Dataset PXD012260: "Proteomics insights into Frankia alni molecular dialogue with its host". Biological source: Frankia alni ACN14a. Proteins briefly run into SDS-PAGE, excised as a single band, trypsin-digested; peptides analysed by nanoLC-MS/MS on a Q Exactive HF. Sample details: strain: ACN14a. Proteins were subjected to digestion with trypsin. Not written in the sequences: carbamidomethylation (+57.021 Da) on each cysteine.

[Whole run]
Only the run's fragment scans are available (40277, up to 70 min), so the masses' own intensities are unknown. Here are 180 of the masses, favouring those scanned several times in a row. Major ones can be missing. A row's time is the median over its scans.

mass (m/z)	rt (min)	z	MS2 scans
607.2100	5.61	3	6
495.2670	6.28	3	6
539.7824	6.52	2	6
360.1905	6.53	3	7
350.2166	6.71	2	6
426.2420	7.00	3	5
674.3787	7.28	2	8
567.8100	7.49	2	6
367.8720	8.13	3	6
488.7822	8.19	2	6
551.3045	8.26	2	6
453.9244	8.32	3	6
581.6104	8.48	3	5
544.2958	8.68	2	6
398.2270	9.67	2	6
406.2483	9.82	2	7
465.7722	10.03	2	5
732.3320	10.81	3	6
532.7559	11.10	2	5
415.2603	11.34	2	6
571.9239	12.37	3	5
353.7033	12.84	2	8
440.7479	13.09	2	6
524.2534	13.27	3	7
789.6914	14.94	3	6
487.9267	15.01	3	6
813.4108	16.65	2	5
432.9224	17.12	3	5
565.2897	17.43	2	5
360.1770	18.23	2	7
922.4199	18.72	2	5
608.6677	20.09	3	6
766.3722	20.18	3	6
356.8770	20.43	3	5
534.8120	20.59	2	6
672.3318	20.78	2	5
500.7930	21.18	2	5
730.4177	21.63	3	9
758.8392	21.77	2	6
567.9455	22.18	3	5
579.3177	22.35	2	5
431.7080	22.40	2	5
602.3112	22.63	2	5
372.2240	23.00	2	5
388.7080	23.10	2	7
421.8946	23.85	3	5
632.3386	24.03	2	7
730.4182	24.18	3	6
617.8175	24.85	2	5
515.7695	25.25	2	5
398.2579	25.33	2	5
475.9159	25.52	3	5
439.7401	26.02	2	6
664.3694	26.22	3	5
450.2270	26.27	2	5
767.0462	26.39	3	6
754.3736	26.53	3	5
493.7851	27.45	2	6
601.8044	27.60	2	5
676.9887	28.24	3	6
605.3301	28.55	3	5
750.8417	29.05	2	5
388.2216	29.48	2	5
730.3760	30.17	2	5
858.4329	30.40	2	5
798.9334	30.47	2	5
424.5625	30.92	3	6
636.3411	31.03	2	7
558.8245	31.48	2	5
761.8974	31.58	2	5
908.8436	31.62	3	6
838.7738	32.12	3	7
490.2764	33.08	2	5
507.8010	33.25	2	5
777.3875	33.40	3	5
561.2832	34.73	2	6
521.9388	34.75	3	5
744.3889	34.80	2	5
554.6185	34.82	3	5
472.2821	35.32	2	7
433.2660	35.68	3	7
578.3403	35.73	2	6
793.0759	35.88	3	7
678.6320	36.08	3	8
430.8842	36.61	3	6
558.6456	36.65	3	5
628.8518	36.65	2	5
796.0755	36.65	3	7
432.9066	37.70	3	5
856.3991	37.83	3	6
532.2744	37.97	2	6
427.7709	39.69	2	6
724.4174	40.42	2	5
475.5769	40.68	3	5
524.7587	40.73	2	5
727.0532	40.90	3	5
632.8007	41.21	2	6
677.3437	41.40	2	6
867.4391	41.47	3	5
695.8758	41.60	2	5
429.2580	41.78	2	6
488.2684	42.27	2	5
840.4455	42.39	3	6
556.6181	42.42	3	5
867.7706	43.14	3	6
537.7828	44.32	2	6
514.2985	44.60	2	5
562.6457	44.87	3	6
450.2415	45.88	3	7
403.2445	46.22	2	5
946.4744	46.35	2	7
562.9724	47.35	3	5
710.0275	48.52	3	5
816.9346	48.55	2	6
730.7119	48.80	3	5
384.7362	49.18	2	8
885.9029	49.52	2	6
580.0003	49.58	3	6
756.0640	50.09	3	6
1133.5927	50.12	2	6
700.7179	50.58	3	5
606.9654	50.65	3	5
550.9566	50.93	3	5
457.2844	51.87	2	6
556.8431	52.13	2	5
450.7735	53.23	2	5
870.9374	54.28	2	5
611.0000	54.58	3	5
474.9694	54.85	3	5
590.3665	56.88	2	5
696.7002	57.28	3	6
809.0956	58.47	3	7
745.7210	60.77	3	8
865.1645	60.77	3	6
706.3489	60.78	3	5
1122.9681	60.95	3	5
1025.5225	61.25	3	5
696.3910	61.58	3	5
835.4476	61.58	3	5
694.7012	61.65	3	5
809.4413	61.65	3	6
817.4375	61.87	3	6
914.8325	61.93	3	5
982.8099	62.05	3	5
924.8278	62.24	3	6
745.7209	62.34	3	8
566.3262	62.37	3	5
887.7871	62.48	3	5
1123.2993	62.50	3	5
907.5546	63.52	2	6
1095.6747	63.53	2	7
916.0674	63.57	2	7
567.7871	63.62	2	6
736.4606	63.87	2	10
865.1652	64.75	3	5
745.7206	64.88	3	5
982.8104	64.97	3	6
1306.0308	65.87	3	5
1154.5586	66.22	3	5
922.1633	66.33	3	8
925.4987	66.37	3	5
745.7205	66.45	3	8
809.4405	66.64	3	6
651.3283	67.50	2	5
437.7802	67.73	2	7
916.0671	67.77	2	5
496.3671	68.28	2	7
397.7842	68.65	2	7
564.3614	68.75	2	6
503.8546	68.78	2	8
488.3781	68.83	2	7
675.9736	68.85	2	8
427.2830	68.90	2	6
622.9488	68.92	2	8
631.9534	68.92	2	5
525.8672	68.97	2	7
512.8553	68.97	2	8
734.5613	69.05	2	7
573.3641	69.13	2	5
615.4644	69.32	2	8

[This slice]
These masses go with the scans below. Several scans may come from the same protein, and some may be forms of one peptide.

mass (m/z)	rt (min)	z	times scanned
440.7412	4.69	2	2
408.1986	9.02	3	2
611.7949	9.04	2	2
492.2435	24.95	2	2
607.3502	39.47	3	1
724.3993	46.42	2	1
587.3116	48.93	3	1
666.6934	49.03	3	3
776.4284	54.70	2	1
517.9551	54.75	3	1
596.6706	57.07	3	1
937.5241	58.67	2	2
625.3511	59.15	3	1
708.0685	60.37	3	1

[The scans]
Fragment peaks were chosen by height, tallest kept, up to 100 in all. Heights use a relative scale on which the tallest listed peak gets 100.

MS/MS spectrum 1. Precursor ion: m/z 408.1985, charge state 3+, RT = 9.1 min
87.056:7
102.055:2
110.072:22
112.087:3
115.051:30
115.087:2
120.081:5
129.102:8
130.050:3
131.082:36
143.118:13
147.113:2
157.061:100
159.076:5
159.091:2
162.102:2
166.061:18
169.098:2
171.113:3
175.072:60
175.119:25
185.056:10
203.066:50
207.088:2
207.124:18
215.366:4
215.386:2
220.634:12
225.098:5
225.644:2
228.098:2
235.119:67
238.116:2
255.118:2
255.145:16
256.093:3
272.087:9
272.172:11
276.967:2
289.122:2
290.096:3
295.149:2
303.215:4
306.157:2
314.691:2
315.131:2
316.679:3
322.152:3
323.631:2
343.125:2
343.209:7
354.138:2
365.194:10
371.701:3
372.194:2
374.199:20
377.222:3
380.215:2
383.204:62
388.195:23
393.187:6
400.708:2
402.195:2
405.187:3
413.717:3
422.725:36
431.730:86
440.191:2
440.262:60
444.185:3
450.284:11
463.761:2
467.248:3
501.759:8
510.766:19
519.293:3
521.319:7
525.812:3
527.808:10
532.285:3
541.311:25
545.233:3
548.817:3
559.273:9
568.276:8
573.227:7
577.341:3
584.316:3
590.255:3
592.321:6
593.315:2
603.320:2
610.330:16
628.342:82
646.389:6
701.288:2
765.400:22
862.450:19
Top candidate: SDSAPHSTPAPR 0.99
From: Trehalose 6-phosphate phosphatase (otsB, Q0RB68)
Interpreted peaks: 110.072 (immonium H), 112.087 (immonium R-NH3), 131.082 (int. SA-CO), 159.076 (int. SA), 169.098 (int. AP), 175.072 (a2), 175.119 (y1), 185.056 (b2-H2O), 203.066 (b2), 207.088 (int. HS-H2O), 207.124 (int. PH-CO), 220.634 (y4^2+), 225.098 (int. HS), 235.119 (int. PH), 255.145 (y2-NH3), 272.087 (b3-H2O), 272.172 (y2), 289.122 (b6-H2O^2+), 290.096 (b3), 306.157 (int. APH), 322.152 (int. PHS), 343.125 (b4-H2O), 343.209 (y3), 374.199 (y7-H2O^2+), 383.204 (y7^2+), 393.187 (int. SAPH), 402.195 (prec-H2O^3+), 422.725 (y8-H2O^2+), 431.730 (y8^2+), 440.262 (y4), 467.248 (y9^2+), 501.759 (y10-H2O^2+), 510.766 (y10^2+), 541.311 (y5), 559.273 (y11-H2O^2+), 568.276 (y11^2+), 610.330 (y6-H2O), 628.342 (y6), 765.400 (y7), 862.450 (y8)
Looks chimeric with: GDRDEQAFKR [z=3] - 303.215 (y2), 444.185 (b4), 450.284 (y3), 521.319 (y4), 573.227 (b5), 701.288 (b6)

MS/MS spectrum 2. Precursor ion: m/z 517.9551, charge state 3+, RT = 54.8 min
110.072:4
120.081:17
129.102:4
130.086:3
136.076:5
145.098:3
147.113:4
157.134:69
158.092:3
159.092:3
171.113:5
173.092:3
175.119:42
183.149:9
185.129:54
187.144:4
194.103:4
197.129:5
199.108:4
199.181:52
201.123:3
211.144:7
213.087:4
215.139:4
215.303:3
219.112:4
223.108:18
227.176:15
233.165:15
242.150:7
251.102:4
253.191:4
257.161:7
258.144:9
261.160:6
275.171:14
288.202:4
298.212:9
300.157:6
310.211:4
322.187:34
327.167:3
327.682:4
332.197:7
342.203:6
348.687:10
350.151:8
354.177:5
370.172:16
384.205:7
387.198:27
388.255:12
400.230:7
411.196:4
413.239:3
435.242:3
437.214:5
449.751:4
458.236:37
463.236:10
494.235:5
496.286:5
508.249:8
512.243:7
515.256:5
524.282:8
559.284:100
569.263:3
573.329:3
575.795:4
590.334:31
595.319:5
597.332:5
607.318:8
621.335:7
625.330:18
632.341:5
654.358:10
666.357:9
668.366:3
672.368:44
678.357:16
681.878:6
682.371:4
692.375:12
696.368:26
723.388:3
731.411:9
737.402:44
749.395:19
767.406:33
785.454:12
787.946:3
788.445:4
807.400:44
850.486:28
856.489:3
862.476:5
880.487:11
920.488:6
Top candidate: TPAGGAGLAALLTAPDR 0.99
From: Trehalose 6-phosphate phosphatase (otsB, Q0RB68)
Interpreted peaks: 158.092 (y1-NH3), 171.113 (a2), 175.119 (y1), 194.103 (y3^2+), 199.108 (b2), 242.150 (a3), 298.212 (int. ALL), 327.167 (b4), 327.682 (y6-H2O^2+), 354.177 (int. PAGGA), 370.172 (y3-NH3), 387.198 (y3), 411.196 (int. PAGGAG), 437.214 (b6-H2O), 458.236 (y4), 494.235 (b7-H2O), 512.243 (b7), 559.284 (y5), 597.332 (a8), 607.318 (b8-H2O), 625.330 (b8), 654.358 (y6-H2O), 672.368 (y6), 678.357 (b9-H2O), 696.368 (b9), 749.395 (b10-H2O), 767.406 (b10), 785.454 (y7), 856.489 (y8), 862.476 (b11-H2O), 880.487 (b11)
Looks chimeric with: LLDALADFR [z=2] - 227.176 (b2), 322.187 (y2), 342.203 (b3), 413.239 (b4), 508.249 (y4), 621.335 (y5), 692.375 (y6), 807.400 (y7), 920.488 (y8)

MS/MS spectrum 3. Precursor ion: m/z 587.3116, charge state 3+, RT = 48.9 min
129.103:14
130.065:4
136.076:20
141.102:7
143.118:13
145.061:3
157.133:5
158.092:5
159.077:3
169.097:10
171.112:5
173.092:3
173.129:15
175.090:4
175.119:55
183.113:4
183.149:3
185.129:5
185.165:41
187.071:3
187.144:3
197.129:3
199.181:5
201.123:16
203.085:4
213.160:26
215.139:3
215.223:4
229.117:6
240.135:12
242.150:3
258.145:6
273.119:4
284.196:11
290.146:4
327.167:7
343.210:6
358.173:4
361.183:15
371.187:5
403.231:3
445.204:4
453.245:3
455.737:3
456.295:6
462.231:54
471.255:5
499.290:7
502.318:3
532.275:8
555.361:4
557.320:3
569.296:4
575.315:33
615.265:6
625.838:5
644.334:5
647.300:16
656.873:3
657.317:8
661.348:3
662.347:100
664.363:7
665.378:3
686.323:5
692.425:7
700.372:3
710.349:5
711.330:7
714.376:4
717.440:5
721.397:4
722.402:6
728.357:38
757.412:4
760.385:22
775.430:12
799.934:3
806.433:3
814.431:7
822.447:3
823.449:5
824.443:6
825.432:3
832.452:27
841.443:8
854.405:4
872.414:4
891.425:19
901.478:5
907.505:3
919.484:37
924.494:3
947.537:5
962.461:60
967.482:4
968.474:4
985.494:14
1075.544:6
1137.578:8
Top candidate: DNKIDAAISGISITADR 0.99
From: ABC transport system glutamine-binding protein (FRAAL3079, Q0RL82)
Interpreted peaks: 143.118 (int. GI-CO), 145.061 (int. SG), 157.133 (int. AI-CO), 158.092 (y1-NH3), 159.077 (int. DA-CO), 171.112 (int. GI), 173.092 (int. TA), 173.129 (int. IS-CO), 175.119 (y1), 183.113 (int. IS-H2O), 185.129 (int. AI), 187.071 (int. DA), 187.144 (int. IT-CO), 197.129 (int. IT-H2O), 201.123 (int. IS), 215.139 (int. IT), 229.117 (int. ID), 240.135 (int. ISG-H2O), 258.145 (int. ISG), 273.119 (y2-NH3), 290.146 (y2), 358.173 (b3), 361.183 (y3), 445.204 (y4-NH3), 453.245 (b4-H2O), 455.737 (b9-H2O^2+), 462.231 (y4), 471.255 (b4), 575.315 (y5), 644.334 (y6-H2O), 657.317 (b6), 662.347 (y6), 700.372 (b14^2+), 710.349 (b7-H2O), 711.330 (b7-NH3), 728.357 (b7), 775.430 (y7), 832.452 (y8), 841.443 (b8), 901.478 (y9-H2O), 919.484 (y9), 967.482 (b10-H2O), 968.474 (b10-NH3), 985.494 (b10)
Looks chimeric with: VLAMLDEVER [z=2] - 213.160 (b2), 284.196 (b3), 403.231 (y3), 532.275 (y4), 647.300 (y5), 760.385 (y6), 891.425 (y7), 962.461 (y8), 1075.544 (y9)

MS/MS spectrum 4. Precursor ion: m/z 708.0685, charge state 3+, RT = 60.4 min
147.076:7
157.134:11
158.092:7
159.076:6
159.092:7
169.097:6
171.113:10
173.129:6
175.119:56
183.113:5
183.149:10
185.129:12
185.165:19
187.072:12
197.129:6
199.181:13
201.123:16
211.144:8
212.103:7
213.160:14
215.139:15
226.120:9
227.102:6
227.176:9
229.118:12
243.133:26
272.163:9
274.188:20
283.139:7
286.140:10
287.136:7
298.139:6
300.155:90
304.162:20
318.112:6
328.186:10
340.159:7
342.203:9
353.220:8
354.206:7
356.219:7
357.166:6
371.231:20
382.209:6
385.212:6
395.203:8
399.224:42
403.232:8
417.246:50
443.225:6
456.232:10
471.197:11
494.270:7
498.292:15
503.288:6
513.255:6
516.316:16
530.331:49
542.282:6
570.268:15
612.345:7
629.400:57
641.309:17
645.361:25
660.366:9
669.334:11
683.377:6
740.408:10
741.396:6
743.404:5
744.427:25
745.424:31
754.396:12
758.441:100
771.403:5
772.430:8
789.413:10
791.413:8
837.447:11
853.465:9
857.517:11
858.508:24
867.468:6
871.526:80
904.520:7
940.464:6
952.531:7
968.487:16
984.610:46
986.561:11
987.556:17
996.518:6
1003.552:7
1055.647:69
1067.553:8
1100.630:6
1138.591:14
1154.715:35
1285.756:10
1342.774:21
Top candidate: ADLVVGGPAGMVALLEVLIER 0.99
From: Trehalose 6-phosphate phosphatase (otsB, Q0RB68)
Interpreted peaks: 157.134 (int. AL-CO), 158.092 (y1-NH3), 159.076 (a2), 169.097 (int. PA), 171.113 (int. VA), 175.119 (y1), 185.129 (int. AL), 185.165 (int. LV-CO), 187.072 (b2), 199.181 (int. LL-CO), 201.123 (int. DL-CO), 212.103 (int. GGP), 213.160 (int. LV), 215.139 (int. LE-CO), 226.120 (int. GPA), 227.176 (int. LL), 229.118 (int. DL), 243.133 (int. LE), 272.163 (a3), 283.139 (int. GGPA), 287.136 (y2-NH3), 300.155 (b3), 304.162 (y2), 328.186 (int. DLV), 342.203 (int. LEV), 356.219 (int. LLE), 371.231 (a4), 399.224 (b4), 417.246 (y3), 498.292 (b5), 530.331 (y4), 629.400 (y5), 758.441 (y6), 837.447 (b10), 871.526 (y7), 968.487 (b11), 984.610 (y8), 1055.647 (y9), 1067.553 (b12), 1138.591 (b13), 1154.715 (y10), 1285.756 (y11), 1342.774 (y12)

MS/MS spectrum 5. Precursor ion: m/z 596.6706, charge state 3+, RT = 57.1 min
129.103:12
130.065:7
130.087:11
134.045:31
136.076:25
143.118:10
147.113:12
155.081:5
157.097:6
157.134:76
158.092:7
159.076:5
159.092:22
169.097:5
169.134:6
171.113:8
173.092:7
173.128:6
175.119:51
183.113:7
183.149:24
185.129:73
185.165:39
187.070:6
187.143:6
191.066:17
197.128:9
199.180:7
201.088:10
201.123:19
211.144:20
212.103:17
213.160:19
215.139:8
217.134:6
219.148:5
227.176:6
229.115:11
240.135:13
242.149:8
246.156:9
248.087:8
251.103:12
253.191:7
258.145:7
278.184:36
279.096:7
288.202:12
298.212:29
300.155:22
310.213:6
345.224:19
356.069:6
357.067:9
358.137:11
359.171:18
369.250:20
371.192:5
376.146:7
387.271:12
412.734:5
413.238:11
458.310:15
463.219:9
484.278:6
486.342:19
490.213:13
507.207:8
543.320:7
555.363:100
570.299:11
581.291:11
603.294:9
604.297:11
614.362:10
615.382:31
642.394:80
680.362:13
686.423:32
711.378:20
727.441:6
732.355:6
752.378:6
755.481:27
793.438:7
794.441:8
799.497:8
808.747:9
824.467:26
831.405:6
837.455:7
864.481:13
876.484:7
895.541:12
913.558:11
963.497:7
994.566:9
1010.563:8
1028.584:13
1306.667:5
Top candidate: ALIALDYDGTLSPIVAR 0.99
From: Trehalose 6-phosphate phosphatase (otsB, Q0RB68)
Interpreted peaks: 136.076 (immonium Y), 143.118 (int. VA-CO), 157.134 (a2), 158.092 (y1-NH3), 159.076 (int. GT), 171.113 (int. VA), 173.128 (int. LS-CO), 175.119 (y1), 183.113 (int. LS-H2O), 183.149 (int. PI-CO), 185.129 (b2), 185.165 (int. IV-CO), 187.143 (int. TL-CO), 197.128 (int. TL-H2O), 199.180 (int. LI-CO), 201.123 (int. LS), 211.144 (int. PI), 213.160 (int. IV), 215.139 (int. TL), 227.176 (int. LI), 246.156 (y2), 251.103 (int. DY-CO), 278.184 (y5^2+), 279.096 (int. DY), 298.212 (b3), 300.155 (int. ALD), 310.213 (int. PIV), 345.224 (y3), 369.250 (b4), 413.238 (int. IALD), 458.310 (y4), 463.219 (int. ALDY), 507.207 (int. LDYD), 555.363 (y5), 642.394 (y6), 755.481 (y7), 793.438 (y15-H2O^2+), 895.541 (y9-H2O), 1010.563 (y10-H2O), 1028.584 (y10), 1306.667 (y12)

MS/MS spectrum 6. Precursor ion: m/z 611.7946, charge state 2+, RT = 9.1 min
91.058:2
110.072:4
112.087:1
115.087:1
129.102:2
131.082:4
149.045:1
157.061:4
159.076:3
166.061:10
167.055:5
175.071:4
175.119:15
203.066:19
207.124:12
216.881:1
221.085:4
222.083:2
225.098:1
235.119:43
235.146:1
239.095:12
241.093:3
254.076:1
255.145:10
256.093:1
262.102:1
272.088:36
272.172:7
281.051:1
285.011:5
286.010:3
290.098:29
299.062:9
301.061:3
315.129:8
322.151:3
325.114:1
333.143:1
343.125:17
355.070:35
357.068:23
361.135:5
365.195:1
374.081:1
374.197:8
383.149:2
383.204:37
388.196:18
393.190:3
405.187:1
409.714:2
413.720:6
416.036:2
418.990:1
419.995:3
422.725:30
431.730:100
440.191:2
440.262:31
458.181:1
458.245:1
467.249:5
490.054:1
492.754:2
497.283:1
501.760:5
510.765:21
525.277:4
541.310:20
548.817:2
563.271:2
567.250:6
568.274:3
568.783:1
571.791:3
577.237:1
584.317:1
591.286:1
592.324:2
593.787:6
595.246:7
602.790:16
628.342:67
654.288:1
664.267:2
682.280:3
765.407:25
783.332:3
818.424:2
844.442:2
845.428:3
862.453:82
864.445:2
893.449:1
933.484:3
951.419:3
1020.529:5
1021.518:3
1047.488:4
The same neutral mass as scan 1, at another charge and at about the same time. Shared peaks include scan 1's y6, y7, y7^2+, y8, y8^2+, y9^2+, y10^2+ and y11^2+.
Top candidate: SDSAPHSTPAPR 0.99
From: Trehalose 6-phosphate phosphatase (otsB, Q0RB68)
Interpreted peaks: 110.072 (immonium H), 112.087 (immonium R-NH3), 131.082 (int. SA-CO), 159.076 (int. SA), 175.071 (a2), 175.119 (y1), 203.066 (b2), 207.124 (int. PH-CO), 225.098 (int. HS), 235.119 (int. PH), 255.145 (y2-NH3), 262.102 (a3), 272.088 (b3-H2O), 272.172 (y2), 290.098 (b3), 322.151 (int. PHS), 333.143 (a4), 343.125 (b4-H2O), 361.135 (b4), 374.197 (y7-H2O^2+), 383.204 (y7^2+), 393.190 (int. SAPH), 422.725 (y8-H2O^2+), 431.730 (y8^2+), 440.262 (y4), 458.245 (y9-H2O^2+), 467.249 (y9^2+), 501.760 (y10-H2O^2+), 510.765 (y10^2+), 541.310 (y5), 567.250 (a6), 568.274 (y11^2+), 577.237 (b6-H2O), 591.286 (int. PHSTPA), 595.246 (b6), 602.790 (prec-H2O^2+), 628.342 (y6), 654.288 (a7), 664.267 (b7-H2O), 682.280 (b7), 765.407 (y7), 783.332 (b8), 844.442 (y8-H2O), 845.428 (y8-NH3), 862.453 (y8), 933.484 (y9), 951.419 (b10), 1020.529 (y10)

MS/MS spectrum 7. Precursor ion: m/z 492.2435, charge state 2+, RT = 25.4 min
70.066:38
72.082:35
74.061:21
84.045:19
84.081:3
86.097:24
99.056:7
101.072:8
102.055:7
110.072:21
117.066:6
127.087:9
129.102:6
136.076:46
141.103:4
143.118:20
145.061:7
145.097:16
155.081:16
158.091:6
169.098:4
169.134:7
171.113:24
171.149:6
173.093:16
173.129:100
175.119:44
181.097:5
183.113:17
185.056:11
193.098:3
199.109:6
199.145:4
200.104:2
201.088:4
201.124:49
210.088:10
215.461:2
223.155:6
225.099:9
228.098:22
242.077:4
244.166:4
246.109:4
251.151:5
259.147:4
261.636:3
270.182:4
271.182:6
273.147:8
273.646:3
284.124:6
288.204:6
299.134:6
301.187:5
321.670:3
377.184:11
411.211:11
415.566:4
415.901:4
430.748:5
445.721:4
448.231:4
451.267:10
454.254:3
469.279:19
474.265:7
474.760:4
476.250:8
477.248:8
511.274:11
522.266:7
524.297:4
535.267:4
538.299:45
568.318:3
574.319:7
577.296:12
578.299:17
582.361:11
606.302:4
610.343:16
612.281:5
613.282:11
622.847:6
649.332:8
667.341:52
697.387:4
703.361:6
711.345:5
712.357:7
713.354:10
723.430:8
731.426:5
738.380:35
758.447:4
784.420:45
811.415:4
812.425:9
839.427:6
Top candidate: GSTAESYLR 0.99
From: ABC transport system glutamine-binding protein (FRAAL3079, Q0RL82)
Interpreted peaks: 74.061 (immonium T), 84.045 (immonium E-H2O), 86.097 (immonium L/I), 102.055 (immonium E), 117.066 (a2), 136.076 (immonium Y), 145.061 (b2), 158.091 (y1-NH3), 175.119 (y1), 228.098 (b3-H2O), 246.109 (b3), 288.204 (y2), 299.134 (b4-H2O), 411.211 (y7-H2O^2+), 451.267 (y3), 538.299 (y4), 649.332 (y5-H2O), 667.341 (y5), 738.380 (y6), 839.427 (y7)

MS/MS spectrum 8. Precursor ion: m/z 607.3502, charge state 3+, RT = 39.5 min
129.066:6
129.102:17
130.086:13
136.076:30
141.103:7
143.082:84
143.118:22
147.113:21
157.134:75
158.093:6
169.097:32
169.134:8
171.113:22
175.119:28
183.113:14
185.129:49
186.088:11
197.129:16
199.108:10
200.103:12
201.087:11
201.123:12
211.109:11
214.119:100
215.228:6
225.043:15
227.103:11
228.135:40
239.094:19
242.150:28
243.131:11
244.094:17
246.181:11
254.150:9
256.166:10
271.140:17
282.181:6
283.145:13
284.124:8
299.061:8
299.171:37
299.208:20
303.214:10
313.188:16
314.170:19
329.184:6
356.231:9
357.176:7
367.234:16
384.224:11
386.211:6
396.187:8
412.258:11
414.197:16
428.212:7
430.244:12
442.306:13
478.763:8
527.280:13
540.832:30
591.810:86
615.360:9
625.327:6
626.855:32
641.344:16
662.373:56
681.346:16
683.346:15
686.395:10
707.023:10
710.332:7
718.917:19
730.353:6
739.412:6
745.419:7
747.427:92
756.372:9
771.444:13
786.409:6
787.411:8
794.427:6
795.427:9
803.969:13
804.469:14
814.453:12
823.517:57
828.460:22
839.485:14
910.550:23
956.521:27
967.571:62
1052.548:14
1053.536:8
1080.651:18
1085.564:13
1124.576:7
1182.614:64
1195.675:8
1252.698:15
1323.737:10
Top candidate: AAAIGLAGDLGSPQRPVVK 0.99
From: ABC transport system glutamine-binding protein (FRAAL3079, Q0RL82)
Interpreted peaks: 129.102 (y1-H2O), 130.086 (y1-NH3), 143.082 (b2), 147.113 (y1), 214.119 (b3), 242.150 (int. AIG), 244.094 (int. AGD), 246.181 (y2), 256.166 (int. AAI), 313.188 (int. AAIG), 356.231 (a5), 357.176 (int. LAGD), 384.224 (b5), 412.258 (y7^2+), 442.306 (y4), 540.832 (y10^2+), 626.855 (y12^2+), 662.373 (y13^2+), 718.917 (y14^2+), 747.427 (y15^2+), 803.969 (y16^2+), 804.469 (y16^2+ M+1), 823.517 (y7), 828.460 (b18-H2O^2+), 839.485 (y17^2+), 910.550 (y8), 967.571 (y9), 1080.651 (y10), 1195.675 (y11), 1252.698 (y12), 1323.737 (y13)
Looks chimeric with: INAIEVPEGAGPELEKR [z=3] - 175.119 (y1), 228.135 (b2), 299.171 (b3), 303.214 (y2), 956.521 (y9), 1085.564 (y10), 1182.614 (y11)

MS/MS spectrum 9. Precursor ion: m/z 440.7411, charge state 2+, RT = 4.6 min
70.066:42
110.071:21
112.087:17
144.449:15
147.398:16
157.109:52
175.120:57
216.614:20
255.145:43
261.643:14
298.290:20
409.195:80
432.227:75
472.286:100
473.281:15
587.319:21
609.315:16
Top candidate: RHDISPR 0.99
From: ABC transport system glutamine-binding protein (FRAAL3079, Q0RL82)
Interpreted peaks: 70.066 (immonium P), 110.071 (immonium H), 112.087 (immonium R-NH3), 157.109 (y1-H2O), 175.120 (y1), 255.145 (y2-NH3), 261.643 (b4^2+), 409.195 (b3), 432.227 (prec-NH3^2+), 472.286 (y4), 587.319 (y5), 609.315 (b5)

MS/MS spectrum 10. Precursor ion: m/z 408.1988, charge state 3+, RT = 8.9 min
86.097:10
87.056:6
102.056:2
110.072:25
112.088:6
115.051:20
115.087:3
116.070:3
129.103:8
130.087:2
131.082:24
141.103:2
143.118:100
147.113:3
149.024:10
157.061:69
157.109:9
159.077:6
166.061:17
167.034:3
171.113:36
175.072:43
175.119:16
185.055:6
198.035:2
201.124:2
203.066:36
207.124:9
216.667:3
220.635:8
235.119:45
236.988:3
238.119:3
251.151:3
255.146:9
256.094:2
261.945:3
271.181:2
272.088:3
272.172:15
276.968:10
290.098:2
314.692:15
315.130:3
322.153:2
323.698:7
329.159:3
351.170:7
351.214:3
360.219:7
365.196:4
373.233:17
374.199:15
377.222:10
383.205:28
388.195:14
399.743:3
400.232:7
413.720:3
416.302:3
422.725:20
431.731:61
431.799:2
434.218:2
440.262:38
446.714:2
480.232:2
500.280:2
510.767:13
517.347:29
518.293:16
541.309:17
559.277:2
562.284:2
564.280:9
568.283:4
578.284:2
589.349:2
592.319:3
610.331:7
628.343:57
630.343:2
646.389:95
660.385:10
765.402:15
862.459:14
Same neutral mass as scan 6, at another charge and at about the same time. Shared peaks include that scan's y5, y6, y7, y7^2+, y8, y8^2+, y10^2+ and y11^2+.
Top candidate: SDSAPHSTPAPR 0.99
From: Trehalose 6-phosphate phosphatase (otsB, Q0RB68)
Interpreted peaks: 110.072 (immonium H), 112.088 (immonium R-NH3), 157.109 (y1-H2O), 175.072 (a2), 175.119 (y1), 185.055 (b2-H2O), 203.066 (b2), 220.635 (y4^2+), 255.146 (y2-NH3), 272.088 (b3-H2O), 272.172 (y2), 290.098 (b3), 322.153 (int. PHS), 374.199 (y7-H2O^2+), 383.205 (y7^2+), 422.725 (y8-H2O^2+), 431.731 (y8^2+), 440.262 (y4), 510.767 (y10^2+), 541.309 (y5), 559.277 (y11-H2O^2+), 568.283 (y11^2+), 610.331 (y6-H2O), 628.343 (y6), 765.402 (y7), 862.459 (y8)

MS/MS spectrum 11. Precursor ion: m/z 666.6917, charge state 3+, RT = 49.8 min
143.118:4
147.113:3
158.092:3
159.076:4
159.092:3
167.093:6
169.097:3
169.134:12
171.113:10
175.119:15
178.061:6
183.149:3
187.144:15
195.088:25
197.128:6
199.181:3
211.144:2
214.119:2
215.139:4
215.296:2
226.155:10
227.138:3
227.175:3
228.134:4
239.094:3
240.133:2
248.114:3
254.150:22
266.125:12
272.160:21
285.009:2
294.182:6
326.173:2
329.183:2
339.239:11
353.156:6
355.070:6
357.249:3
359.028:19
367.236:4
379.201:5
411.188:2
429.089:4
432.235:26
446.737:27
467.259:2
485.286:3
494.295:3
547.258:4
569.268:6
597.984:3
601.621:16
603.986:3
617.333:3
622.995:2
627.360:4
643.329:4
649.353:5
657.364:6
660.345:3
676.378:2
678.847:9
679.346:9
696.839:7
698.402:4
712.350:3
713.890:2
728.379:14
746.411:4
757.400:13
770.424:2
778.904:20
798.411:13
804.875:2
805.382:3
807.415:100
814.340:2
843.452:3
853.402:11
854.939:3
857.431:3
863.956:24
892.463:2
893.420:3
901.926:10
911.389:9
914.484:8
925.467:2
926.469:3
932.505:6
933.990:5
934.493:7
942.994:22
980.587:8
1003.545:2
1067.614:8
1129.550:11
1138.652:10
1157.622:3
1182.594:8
Top candidate: none found
Part of the spectrum fits: GHASPLIYSIFK [z=2] - 147.113 (y1), 195.088 (b2), 266.125 (b3), 294.182 (y2), 353.156 (b4), 494.295 (y4), 657.364 (y5), 676.378 (b7), 926.469 (b9), 980.587 (y8), 1067.614 (y9), 1138.652 (y10)

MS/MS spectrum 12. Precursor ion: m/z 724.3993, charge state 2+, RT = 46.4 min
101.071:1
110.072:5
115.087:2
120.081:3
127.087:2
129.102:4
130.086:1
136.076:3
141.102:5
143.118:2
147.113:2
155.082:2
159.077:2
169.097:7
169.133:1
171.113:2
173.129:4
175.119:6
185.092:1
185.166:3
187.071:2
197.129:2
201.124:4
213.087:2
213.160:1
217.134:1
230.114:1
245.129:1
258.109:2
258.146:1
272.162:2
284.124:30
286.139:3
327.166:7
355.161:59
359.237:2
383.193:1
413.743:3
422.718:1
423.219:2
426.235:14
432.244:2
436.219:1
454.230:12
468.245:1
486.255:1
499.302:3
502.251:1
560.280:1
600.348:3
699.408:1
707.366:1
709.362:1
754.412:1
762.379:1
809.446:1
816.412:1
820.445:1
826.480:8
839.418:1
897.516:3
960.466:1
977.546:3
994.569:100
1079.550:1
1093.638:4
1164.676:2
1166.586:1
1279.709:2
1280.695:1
Top candidate: PADAVPAPGAIEALR 0.99
From: Trehalose 6-phosphate phosphatase (otsB, Q0RB68)
Interpreted peaks: 127.087 (int. PG-CO), 141.102 (a2), 143.118 (int. AV-CO), 155.082 (int. PG), 159.077 (int. AD-CO), 169.097 (b2), 169.133 (int. VP-CO), 171.113 (int. AV), 175.119 (y1), 187.071 (int. AD), 197.129 (int. VP), 258.109 (int. ADA), 284.124 (b3), 286.139 (int. DAV), 327.166 (a4), 355.161 (b4), 359.237 (y3), 383.193 (int. DAVP), 413.743 (y8^2+), 426.235 (a5), 436.219 (b5-H2O), 454.230 (b5), 468.245 (int. PGAIE), 809.446 (y8-NH3), 826.480 (y8), 897.516 (y9), 977.546 (y10-NH3), 994.569 (y10), 1093.638 (y11), 1164.676 (y12), 1279.709 (y13)

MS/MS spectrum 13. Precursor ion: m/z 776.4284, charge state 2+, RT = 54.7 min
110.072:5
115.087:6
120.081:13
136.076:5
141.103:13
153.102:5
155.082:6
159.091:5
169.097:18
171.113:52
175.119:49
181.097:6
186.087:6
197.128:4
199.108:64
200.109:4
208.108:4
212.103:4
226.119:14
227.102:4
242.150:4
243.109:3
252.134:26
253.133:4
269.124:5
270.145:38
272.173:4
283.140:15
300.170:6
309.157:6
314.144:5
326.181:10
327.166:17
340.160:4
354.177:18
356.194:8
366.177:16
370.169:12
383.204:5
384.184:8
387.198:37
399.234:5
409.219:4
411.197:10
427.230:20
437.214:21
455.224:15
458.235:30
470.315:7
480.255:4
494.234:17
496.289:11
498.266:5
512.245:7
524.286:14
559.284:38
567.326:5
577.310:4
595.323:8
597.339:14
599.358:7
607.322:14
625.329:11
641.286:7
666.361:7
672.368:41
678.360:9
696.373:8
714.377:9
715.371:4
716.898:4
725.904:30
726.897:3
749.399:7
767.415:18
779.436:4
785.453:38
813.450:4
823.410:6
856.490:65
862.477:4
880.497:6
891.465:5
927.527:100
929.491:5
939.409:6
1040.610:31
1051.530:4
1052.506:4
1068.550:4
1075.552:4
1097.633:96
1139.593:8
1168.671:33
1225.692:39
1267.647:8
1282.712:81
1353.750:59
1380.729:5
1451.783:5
The same neutral mass as scan 2, in a different charge state and at about the same time. The peaks in common include that scan's b11, y1, y3, y4, y5, y6, y7 and y8.
Top candidate: TPAGGAGLAALLTAPDR 0.99
From: Trehalose 6-phosphate phosphatase (otsB, Q0RB68)
Interpreted peaks: 141.103 (int. PA-CO), 169.097 (int. PA), 171.113 (a2), 175.119 (y1), 181.097 (b2-H2O), 186.087 (int. AGG), 199.108 (b2), 200.109 (b2 M+1), 226.119 (int. PAG), 242.150 (a3), 243.109 (int. GGAG), 252.134 (b3-H2O), 270.145 (b3), 283.140 (int. PAGG), 309.157 (b4-H2O), 327.166 (b4), 354.177 (int. PAGGA), 356.194 (a5), 366.177 (b5-H2O), 370.169 (y3-NH3), 384.184 (b5), 387.198 (y3), 411.197 (int. PAGGAG), 427.230 (a6), 437.214 (b6-H2O), 455.224 (b6), 458.235 (y4), 494.234 (b7-H2O), 512.245 (b7), 559.284 (y5), 597.339 (a8), 607.322 (b8-H2O), 625.329 (b8), 672.368 (y6), 678.360 (b9-H2O), 696.373 (b9), 716.898 (y16-H2O^2+), 725.904 (y16^2+), 749.399 (b10-H2O), 785.453 (y7), 856.490 (y8), 862.477 (b11-H2O), 880.497 (b11), 927.527 (y9), 1040.610 (y10), 1097.633 (y11), 1168.671 (y12), 1225.692 (y13), 1282.712 (y14), 1353.750 (y15)

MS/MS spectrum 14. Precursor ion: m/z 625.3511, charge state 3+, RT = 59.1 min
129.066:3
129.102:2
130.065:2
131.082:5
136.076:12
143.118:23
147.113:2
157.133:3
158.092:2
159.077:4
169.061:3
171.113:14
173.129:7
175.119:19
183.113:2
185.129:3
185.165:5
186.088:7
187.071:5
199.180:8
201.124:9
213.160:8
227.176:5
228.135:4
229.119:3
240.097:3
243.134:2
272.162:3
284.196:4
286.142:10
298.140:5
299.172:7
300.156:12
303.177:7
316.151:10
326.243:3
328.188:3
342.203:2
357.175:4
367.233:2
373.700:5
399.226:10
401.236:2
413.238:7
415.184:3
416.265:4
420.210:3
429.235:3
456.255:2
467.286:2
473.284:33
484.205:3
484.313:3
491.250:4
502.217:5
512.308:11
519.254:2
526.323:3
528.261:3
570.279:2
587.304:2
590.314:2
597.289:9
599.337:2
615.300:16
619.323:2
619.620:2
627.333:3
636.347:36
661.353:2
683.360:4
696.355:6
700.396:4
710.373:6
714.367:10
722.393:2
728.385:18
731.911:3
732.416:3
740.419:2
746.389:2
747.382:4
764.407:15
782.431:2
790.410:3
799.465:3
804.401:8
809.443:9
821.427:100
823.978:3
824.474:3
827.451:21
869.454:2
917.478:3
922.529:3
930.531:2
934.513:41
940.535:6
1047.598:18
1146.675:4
Top candidate: LSDLGELVILGQYGLQR 0.99
From: Trehalose 6-phosphate phosphatase (otsB, Q0RB68)
Interpreted peaks: 136.076 (immonium Y), 143.118 (int. LG-CO), 158.092 (y1-NH3), 159.077 (int. GE-CO), 169.061 (int. GE-H2O), 171.113 (int. LG), 173.129 (a2), 175.119 (y1), 183.113 (b2-H2O), 185.165 (int. LV-CO), 186.088 (int. GQ), 187.071 (int. GE), 199.180 (int. IL-CO), 201.124 (b2), 213.160 (int. LV), 227.176 (int. IL), 229.119 (int. DL), 243.134 (int. EL), 284.196 (int. ILG), 286.142 (int. DLG), 298.140 (b3-H2O), 299.172 (int. LGQ), 300.156 (int. LGE), 303.177 (y2), 316.151 (b3), 326.243 (int. LVI), 342.203 (int. ELV), 399.226 (int. GELV), 413.238 (int. LGEL), 415.184 (int. DLGE), 416.265 (y3), 429.235 (b4), 456.255 (y4-NH3), 473.284 (y4), 587.304 (a6), 597.289 (b6-H2O), 615.300 (b6), 619.323 (y5-NH3), 636.347 (y5), 710.373 (b7-H2O), 728.385 (b7), 747.382 (y6-NH3), 764.407 (y6), 804.401 (y7-NH3), 809.443 (b8-H2O), 821.427 (y7), 827.451 (b8), 917.478 (y8-NH3), 922.529 (b9-H2O), 934.513 (y8), 940.535 (b9), 1047.598 (y9), 1146.675 (y10)

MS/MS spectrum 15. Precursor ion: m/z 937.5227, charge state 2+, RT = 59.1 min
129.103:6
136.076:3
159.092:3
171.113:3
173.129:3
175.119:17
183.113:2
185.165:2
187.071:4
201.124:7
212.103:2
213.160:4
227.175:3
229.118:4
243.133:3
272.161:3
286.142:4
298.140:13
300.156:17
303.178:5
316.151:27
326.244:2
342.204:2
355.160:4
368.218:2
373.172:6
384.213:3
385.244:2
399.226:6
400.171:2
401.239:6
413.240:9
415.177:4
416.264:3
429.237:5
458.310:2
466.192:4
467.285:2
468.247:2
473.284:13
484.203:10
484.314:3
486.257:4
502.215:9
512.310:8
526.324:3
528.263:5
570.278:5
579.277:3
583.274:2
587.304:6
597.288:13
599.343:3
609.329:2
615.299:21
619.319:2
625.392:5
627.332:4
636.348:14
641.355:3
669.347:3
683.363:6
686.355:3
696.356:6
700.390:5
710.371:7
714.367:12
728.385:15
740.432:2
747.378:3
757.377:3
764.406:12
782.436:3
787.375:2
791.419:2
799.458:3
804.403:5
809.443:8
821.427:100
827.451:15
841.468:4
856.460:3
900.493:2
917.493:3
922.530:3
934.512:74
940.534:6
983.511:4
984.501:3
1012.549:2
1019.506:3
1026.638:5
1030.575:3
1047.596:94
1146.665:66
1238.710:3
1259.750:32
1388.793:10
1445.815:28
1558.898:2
Same neutral mass as scan 14, at another charge and at about the same time. Shared peaks include that scan's y3, y4, y5, y6, y7, y8, y9 and y10.
Top candidate: LSDLGELVILGQYGLQR 0.99
From: Trehalose 6-phosphate phosphatase (otsB, Q0RB68)
Interpreted peaks: 136.076 (immonium Y), 171.113 (int. LG), 173.129 (a2), 175.119 (y1), 183.113 (b2-H2O), 185.165 (int. LV-CO), 187.071 (int. GE), 201.124 (b2), 213.160 (int. LV), 227.175 (int. IL), 229.118 (int. DL), 243.133 (int. EL), 286.142 (int. DLG), 298.140 (b3-H2O), 300.156 (int. LGE), 303.178 (y2), 316.151 (b3), 326.244 (int. LVI), 342.204 (int. ELV), 373.172 (int. SDLG), 399.226 (int. GELV), 401.239 (a4), 413.240 (int. LGEL), 416.264 (y3), 429.237 (b4), 468.247 (b5-H2O), 473.284 (y4), 486.257 (b5), 587.304 (a6), 597.288 (b6-H2O), 615.299 (b6), 619.319 (y5-NH3), 636.348 (y5), 700.390 (a7), 710.371 (b7-H2O), 728.385 (b7), 747.378 (y6-NH3), 764.406 (y6), 799.458 (a8), 804.403 (y7-NH3), 809.443 (b8-H2O), 821.427 (y7), 827.451 (b8), 917.493 (y8-NH3), 922.530 (b9-H2O), 934.512 (y8), 940.534 (b9), 1030.575 (y9-NH3), 1047.596 (y9), 1146.665 (y10), 1238.710 (b12), 1259.750 (y11), 1388.793 (y12), 1445.815 (y13), 1558.898 (y14)

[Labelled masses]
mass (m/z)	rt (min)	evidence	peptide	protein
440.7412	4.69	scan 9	RHDISPR	ABC transport system glutamine-binding protein (Q0RL82)
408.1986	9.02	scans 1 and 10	SDSAPHSTPAPR	otsB
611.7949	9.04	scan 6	SDSAPHSTPAPR	otsB
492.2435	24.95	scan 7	GSTAESYLR	ABC transport system glutamine-binding protein (Q0RL82)
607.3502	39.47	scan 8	AAAIGLAGDLGSPQRPVVK	ABC transport system glutamine-binding protein (Q0RL82)
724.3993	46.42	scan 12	PADAVPAPGAIEALR	otsB
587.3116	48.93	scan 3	DNKIDAAISGISITADR	ABC transport system glutamine-binding protein (Q0RL82)
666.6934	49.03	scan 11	unassigned	-
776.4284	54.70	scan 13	TPAGGAGLAALLTAPDR	otsB
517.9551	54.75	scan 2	TPAGGAGLAALLTAPDR	otsB
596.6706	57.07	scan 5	ALIALDYDGTLSPIVAR	otsB
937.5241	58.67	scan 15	LSDLGELVILGQYGLQR	otsB
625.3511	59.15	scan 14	LSDLGELVILGQYGLQR	otsB
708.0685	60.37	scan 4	ADLVVGGPAGMVALLEVLIER	otsB

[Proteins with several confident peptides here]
- Scans 1, 2, 4, 5, 6, 10, 12, 13, 14 and 15: 6 peptides of Trehalose 6-phosphate phosphatase (otsB, Q0RB68). These scans cover residues 2-62, 91-107 and 259-279 of its 282 residues.
- Scans 3, 7, 8 and 9: 4 peptides of ABC transport system glutamine-binding protein (FRAAL3079, Q0RL82). These scans cover residues 105-121, 202-220 and 270-285 of its 375 residues.